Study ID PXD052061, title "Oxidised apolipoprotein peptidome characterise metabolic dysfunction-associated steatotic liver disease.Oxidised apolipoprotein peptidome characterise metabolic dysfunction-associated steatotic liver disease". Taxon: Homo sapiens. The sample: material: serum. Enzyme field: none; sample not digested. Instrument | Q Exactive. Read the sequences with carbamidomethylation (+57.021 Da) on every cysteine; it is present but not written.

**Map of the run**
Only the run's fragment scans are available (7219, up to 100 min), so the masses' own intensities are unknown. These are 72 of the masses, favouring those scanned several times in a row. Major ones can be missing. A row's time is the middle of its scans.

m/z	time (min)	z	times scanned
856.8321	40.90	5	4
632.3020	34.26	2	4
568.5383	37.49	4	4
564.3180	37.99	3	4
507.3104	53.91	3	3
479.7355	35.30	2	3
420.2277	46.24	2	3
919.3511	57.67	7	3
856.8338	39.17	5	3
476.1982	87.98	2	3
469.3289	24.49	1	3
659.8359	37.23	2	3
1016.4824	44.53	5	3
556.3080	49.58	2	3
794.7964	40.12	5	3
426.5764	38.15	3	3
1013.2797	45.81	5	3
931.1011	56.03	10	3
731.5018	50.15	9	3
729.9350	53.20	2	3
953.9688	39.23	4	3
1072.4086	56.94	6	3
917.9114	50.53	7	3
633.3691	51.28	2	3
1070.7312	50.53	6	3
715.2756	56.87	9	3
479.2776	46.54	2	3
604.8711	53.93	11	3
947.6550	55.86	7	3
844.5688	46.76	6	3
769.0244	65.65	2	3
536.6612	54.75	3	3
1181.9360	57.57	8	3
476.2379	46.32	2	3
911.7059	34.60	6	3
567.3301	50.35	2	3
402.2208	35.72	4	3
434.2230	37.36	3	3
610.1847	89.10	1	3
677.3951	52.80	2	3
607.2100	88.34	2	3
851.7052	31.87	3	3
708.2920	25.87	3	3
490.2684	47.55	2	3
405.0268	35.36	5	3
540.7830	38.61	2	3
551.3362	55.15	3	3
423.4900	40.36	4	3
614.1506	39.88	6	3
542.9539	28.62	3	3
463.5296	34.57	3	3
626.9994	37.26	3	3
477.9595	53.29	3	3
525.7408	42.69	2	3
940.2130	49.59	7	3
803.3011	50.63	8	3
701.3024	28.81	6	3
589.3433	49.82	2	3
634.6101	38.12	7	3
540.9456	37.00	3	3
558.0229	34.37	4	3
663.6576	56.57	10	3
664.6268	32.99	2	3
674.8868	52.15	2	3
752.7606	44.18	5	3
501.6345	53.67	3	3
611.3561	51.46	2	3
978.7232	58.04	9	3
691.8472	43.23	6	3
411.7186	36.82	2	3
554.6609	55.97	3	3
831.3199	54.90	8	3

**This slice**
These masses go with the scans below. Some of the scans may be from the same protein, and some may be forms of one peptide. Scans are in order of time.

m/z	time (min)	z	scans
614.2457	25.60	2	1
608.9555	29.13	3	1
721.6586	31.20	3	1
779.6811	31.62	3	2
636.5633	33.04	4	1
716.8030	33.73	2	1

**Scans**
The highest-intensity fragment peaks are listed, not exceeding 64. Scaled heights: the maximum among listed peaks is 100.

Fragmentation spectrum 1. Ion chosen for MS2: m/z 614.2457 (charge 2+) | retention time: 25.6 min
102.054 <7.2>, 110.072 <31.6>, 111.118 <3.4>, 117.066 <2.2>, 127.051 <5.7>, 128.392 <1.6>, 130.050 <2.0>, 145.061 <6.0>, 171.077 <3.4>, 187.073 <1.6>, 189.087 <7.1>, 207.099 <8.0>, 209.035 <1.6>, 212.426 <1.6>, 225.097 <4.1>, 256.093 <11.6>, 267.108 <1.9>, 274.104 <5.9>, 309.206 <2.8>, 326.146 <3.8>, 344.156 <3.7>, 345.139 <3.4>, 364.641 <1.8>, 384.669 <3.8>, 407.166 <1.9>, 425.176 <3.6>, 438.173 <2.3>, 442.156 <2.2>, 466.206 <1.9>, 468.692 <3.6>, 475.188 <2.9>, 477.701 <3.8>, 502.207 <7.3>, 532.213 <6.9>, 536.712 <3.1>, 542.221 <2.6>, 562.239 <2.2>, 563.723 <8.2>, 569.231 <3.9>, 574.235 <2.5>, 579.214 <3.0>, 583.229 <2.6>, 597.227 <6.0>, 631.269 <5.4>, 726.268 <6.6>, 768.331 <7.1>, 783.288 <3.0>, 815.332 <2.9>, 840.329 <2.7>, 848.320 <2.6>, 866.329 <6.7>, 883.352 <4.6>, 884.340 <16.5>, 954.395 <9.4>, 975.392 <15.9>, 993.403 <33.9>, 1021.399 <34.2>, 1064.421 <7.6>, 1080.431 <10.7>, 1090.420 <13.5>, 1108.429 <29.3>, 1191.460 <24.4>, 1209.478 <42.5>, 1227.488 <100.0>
Peaks accounted for: 207.099 (y2); 344.156 (y3); 631.269 (y6); 768.331 (y7); 384.669 (y7(2+)); 883.352 (y8); 954.395 (y9); 477.701 (y9(2+)); 542.221 (y10(2+)); 145.061 (b2); 274.104 (b3); 345.139 (b4); 597.227 (b6); 726.268 (b7); 783.288 (b8); 884.340 (b9); 1021.399 (b10); 1108.429 (b11); 102.054 (y1-H2O); 189.087 (y2-H2O); 326.146 (y3-H2O); 468.692 (y9-H2O(2+)); 127.051 (b2-H2O); 256.093 (b3-H2O); 442.156 (b5-H2O); 579.214 (b6-H2O); 866.329 (b9-H2O); 1090.420 (b11-H2O); 117.066 (a2); 569.231 (a6); 993.403 (a10); 1080.431 (a11); 1227.488 (p); 187.073 (internal AD); 225.097 (internal HS); 267.108 (internal HE); 425.176 (internal HEGT); 110.072 (imm H)
Call: GSEADHEGTHST
Assignment confidence: firm
From: Fibrinogen alpha chain (FGA, P02671)

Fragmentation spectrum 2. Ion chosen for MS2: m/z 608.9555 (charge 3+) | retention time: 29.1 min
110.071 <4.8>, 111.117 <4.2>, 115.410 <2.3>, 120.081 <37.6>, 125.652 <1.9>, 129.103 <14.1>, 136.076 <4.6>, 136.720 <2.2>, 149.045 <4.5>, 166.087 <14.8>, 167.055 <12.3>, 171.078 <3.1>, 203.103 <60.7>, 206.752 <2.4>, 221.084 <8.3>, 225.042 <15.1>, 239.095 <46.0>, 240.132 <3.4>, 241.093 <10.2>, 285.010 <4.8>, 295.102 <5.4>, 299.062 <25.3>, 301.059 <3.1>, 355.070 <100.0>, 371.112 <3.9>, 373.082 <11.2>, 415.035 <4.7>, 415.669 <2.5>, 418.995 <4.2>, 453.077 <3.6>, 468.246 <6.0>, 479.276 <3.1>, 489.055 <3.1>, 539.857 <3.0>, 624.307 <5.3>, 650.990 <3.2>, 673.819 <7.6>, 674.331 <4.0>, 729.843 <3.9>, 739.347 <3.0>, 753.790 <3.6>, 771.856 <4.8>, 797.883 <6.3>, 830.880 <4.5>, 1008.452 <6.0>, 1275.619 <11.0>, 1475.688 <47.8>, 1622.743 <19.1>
Peaks accounted for: 203.103 (y2); 1008.452 (b9); 1275.619 (b12); 673.819 (b13(2+)); 1475.688 (b14); 1622.743 (b15); 729.843 (b14-NH3(2+)); 468.246 (internal PGIAE); 110.071 (imm H); 120.081 (imm F)
Call: NTKESSSHHPGIAEFPS
Assignment confidence: good
From: Fibrinogen alpha chain (FGA, P02671)

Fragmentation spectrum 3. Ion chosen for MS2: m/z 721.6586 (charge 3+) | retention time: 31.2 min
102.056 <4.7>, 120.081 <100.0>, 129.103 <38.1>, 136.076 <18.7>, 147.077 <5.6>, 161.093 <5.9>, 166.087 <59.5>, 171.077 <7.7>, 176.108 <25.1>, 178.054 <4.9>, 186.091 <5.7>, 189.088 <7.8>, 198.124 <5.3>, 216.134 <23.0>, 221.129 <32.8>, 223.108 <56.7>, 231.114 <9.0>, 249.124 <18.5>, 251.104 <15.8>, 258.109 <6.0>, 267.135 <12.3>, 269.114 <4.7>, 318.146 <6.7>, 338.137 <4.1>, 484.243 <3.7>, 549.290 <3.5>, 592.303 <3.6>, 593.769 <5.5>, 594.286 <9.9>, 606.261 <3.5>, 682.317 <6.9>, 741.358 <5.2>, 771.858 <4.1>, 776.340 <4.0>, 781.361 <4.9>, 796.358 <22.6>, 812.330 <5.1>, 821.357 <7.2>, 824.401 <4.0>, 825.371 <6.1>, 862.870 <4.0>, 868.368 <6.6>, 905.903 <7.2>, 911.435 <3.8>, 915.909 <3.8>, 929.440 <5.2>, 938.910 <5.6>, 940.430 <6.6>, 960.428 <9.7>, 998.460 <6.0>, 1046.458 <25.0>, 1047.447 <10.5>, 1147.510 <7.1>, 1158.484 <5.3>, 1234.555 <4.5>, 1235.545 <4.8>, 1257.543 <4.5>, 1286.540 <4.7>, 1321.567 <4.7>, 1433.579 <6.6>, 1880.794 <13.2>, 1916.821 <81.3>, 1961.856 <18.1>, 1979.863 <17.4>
Peaks accounted for: 166.087 (y1); 267.135 (y2); 682.317 (y6); 796.358 (y7); 1046.458 (y9); 1147.510 (y10); 1234.555 (y11); 1321.567 (y12); 251.104 (b2); 338.137 (b3); 594.286 (b5); 741.358 (b6); 929.440 (b8); 249.124 (y2-H2O); 776.340 (y14-H2O(2+)); 824.401 (b7-H2O); 825.371 (b7-NH3); 911.435 (b8-H2O); 998.460 (b9-H2O); 593.769 (b11-H2O(2+)); 1979.863 (b18-H2O); 223.108 (a2); 161.093 (internal TS-CO); 171.077 (internal TS-H2O); 189.088 (internal TS); 198.124 (internal SK-H2O); 216.134 (internal SK); 120.081 (imm F); 136.076 (imm Y)
Call: SYSKQFTSSTSYNRGDSTF
Assignment confidence: firm
From: Fibrinogen alpha chain (FGA, P02671)

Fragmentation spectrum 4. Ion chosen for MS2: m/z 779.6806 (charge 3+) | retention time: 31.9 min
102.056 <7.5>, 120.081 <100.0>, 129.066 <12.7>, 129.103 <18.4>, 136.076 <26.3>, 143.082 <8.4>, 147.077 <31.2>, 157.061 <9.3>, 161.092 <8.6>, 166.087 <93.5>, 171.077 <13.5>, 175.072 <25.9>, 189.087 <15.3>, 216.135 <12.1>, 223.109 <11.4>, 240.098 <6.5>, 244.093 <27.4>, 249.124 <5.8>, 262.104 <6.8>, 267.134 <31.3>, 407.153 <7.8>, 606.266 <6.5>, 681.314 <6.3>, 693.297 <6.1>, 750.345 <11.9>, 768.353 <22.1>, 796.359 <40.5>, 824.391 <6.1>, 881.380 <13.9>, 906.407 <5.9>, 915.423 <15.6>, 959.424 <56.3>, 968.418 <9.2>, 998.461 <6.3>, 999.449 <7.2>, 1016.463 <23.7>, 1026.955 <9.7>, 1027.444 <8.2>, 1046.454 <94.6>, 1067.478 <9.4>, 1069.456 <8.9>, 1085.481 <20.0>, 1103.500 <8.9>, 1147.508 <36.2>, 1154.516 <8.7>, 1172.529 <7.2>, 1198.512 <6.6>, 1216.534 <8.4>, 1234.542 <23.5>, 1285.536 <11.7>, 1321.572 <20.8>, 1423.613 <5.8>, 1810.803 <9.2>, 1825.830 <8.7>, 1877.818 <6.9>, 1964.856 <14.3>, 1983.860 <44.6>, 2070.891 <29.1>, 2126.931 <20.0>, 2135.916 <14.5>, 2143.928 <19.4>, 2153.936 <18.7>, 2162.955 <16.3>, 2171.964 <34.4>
Relative to scan 3, this peptide measures about 174.07 Da heavier. Recurring here: scan 3's y1, y2, y7, y9, y10, y11 and y12. Shifted by that mass: scan 3's b5 to 768.353 (b7 here), b6 to 915.423 (b8 here), b8 to 1103.500 (b10 here).
Peaks accounted for: 166.087 (y1); 267.134 (y2); 796.359 (y7); 959.424 (y8); 1046.454 (y9); 1147.508 (y10); 1234.542 (y11); 1321.572 (y12); 1825.830 (y16); 2162.955 (y19); 175.072 (b2); 262.104 (b3); 768.353 (b7); 915.423 (b8); 1016.463 (b9); 1103.500 (b10); 906.407 (b16(2+)); 1983.860 (b18); 2070.891 (b19); 2171.964 (b20); 249.124 (y2-H2O); 1216.534 (y11-H2O); 157.061 (b2-H2O); 244.093 (b3-H2O); 407.153 (b4-H2O); 750.345 (b7-H2O); 998.461 (b9-H2O); 999.449 (b9-NH3); 1085.481 (b10-H2O); 1172.529 (b11-H2O); 1026.955 (b19-H2O(2+)); 1027.444 (b19-NH3(2+)); 2153.936 (b20-H2O); 147.077 (a2); 161.092 (internal TS-CO); 171.077 (internal TS-H2O); 189.087 (internal TS); 216.135 (internal SK); 120.081 (imm F); 136.076 (imm Y)
Call: SSSYSKQFTSSTSYNRGDSTF
Assignment confidence: firm
From: Fibrinogen alpha chain (FGA, P02671)

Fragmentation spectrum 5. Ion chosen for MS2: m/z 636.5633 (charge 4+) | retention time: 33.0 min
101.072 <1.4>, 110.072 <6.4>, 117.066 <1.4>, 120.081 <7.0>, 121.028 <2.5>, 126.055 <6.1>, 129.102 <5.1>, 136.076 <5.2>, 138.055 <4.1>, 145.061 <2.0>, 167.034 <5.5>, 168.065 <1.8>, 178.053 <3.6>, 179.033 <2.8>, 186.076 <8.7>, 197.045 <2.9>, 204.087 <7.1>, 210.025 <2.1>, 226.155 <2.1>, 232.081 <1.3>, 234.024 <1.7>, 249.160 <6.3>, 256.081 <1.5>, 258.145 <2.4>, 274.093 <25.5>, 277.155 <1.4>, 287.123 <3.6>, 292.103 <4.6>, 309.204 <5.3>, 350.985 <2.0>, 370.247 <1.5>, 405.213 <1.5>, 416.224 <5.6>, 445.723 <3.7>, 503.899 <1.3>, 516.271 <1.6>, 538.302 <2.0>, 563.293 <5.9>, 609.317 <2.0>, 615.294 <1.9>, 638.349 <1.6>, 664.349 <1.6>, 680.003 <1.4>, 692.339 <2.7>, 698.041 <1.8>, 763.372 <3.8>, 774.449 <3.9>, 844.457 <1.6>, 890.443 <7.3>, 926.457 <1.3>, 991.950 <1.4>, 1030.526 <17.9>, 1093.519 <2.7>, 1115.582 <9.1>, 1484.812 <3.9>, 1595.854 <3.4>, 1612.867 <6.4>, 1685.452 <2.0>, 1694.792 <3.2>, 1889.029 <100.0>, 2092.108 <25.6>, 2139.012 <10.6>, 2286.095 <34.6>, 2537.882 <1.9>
Peaks accounted for: 416.224 (y4); 563.293 (y5); 692.339 (y6); 763.372 (y7); 1030.526 (y10); 1694.792 (y16); 680.003 (y19(3+)); 2139.012 (y20); 2286.095 (y21); 145.061 (b2); 258.145 (b3); 405.213 (b4); 926.457 (b18(2+)); 117.066 (a2); 110.072 (imm H); 120.081 (imm F)
Call: SGIFTNTKESSSHHPGIAEFPSRG
Assignment confidence: good
From: Fibrinogen alpha chain (FGA, P02671)

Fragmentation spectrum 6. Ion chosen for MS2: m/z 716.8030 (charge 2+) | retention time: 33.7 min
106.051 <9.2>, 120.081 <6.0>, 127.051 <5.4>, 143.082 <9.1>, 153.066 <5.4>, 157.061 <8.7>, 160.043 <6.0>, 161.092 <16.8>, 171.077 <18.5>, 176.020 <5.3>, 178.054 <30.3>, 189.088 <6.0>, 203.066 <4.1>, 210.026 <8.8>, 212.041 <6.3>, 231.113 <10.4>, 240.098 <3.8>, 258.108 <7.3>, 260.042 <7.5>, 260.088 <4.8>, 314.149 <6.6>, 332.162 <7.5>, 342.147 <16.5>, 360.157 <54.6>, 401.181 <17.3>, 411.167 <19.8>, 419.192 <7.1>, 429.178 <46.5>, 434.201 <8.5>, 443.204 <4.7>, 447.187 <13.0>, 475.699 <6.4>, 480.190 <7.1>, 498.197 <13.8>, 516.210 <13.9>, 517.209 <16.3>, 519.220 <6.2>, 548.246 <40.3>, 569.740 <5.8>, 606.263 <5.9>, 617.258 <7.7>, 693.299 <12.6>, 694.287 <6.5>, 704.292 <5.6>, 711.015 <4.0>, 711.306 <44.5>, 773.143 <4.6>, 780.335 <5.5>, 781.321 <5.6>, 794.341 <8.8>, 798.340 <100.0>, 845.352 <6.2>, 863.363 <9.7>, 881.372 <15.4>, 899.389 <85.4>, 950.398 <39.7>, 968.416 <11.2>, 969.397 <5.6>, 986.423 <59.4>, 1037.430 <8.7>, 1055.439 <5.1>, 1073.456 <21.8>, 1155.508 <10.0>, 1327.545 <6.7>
Peaks accounted for: 106.051 (y1); 434.201 (y4); 548.246 (y5); 711.306 (y6); 798.340 (y7); 899.389 (y8); 986.423 (y9); 1073.456 (y10); 360.157 (b3); 447.187 (b4); 1155.508 (b10); 1327.545 (b12); 203.066 (y2-H2O); 260.088 (y3-H2O); 693.299 (y6-H2O); 694.287 (y6-NH3); 780.335 (y7-H2O); 781.321 (y7-NH3); 881.372 (y8-H2O); 968.416 (y9-H2O); 969.397 (y9-NH3); 1055.439 (y10-H2O); 342.147 (b3-H2O); 429.178 (b4-H2O); 516.210 (b5-H2O); 617.258 (b6-H2O); 704.292 (b7-H2O); 569.740 (b10-NH3(2+)); 231.113 (a2); 332.162 (a3); 419.192 (a4); 161.092 (internal TS-CO); 171.077 (internal TS-H2O); 189.088 (internal TS); 443.204 (internal NRGD); 120.081 (imm F)
Call: (-17.03)-QFTSSTSYNRGDS
Assignment confidence: firm
From: Fibrinogen alpha chain (FGA, P02671)

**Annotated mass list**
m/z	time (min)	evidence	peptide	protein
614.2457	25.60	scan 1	GSEADHEGTHST	FGA
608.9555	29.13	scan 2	NTKESSSHHPGIAEFPS	FGA
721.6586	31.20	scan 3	SYSKQFTSSTSYNRGDSTF	FGA
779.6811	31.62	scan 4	SSSYSKQFTSSTSYNRGDSTF	FGA
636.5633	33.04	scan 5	SGIFTNTKESSSHHPGIAEFPSRG	FGA
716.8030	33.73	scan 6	(-17.03)-QFTSSTSYNRGDS	FGA

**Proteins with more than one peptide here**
- Scans 1, 2, 3, 4, 5 and 6: 6 peptides of Fibrinogen alpha chain (FGA, P02671). These scans cover residues 551-574, 576-596 and 608-619 of its 866 residues.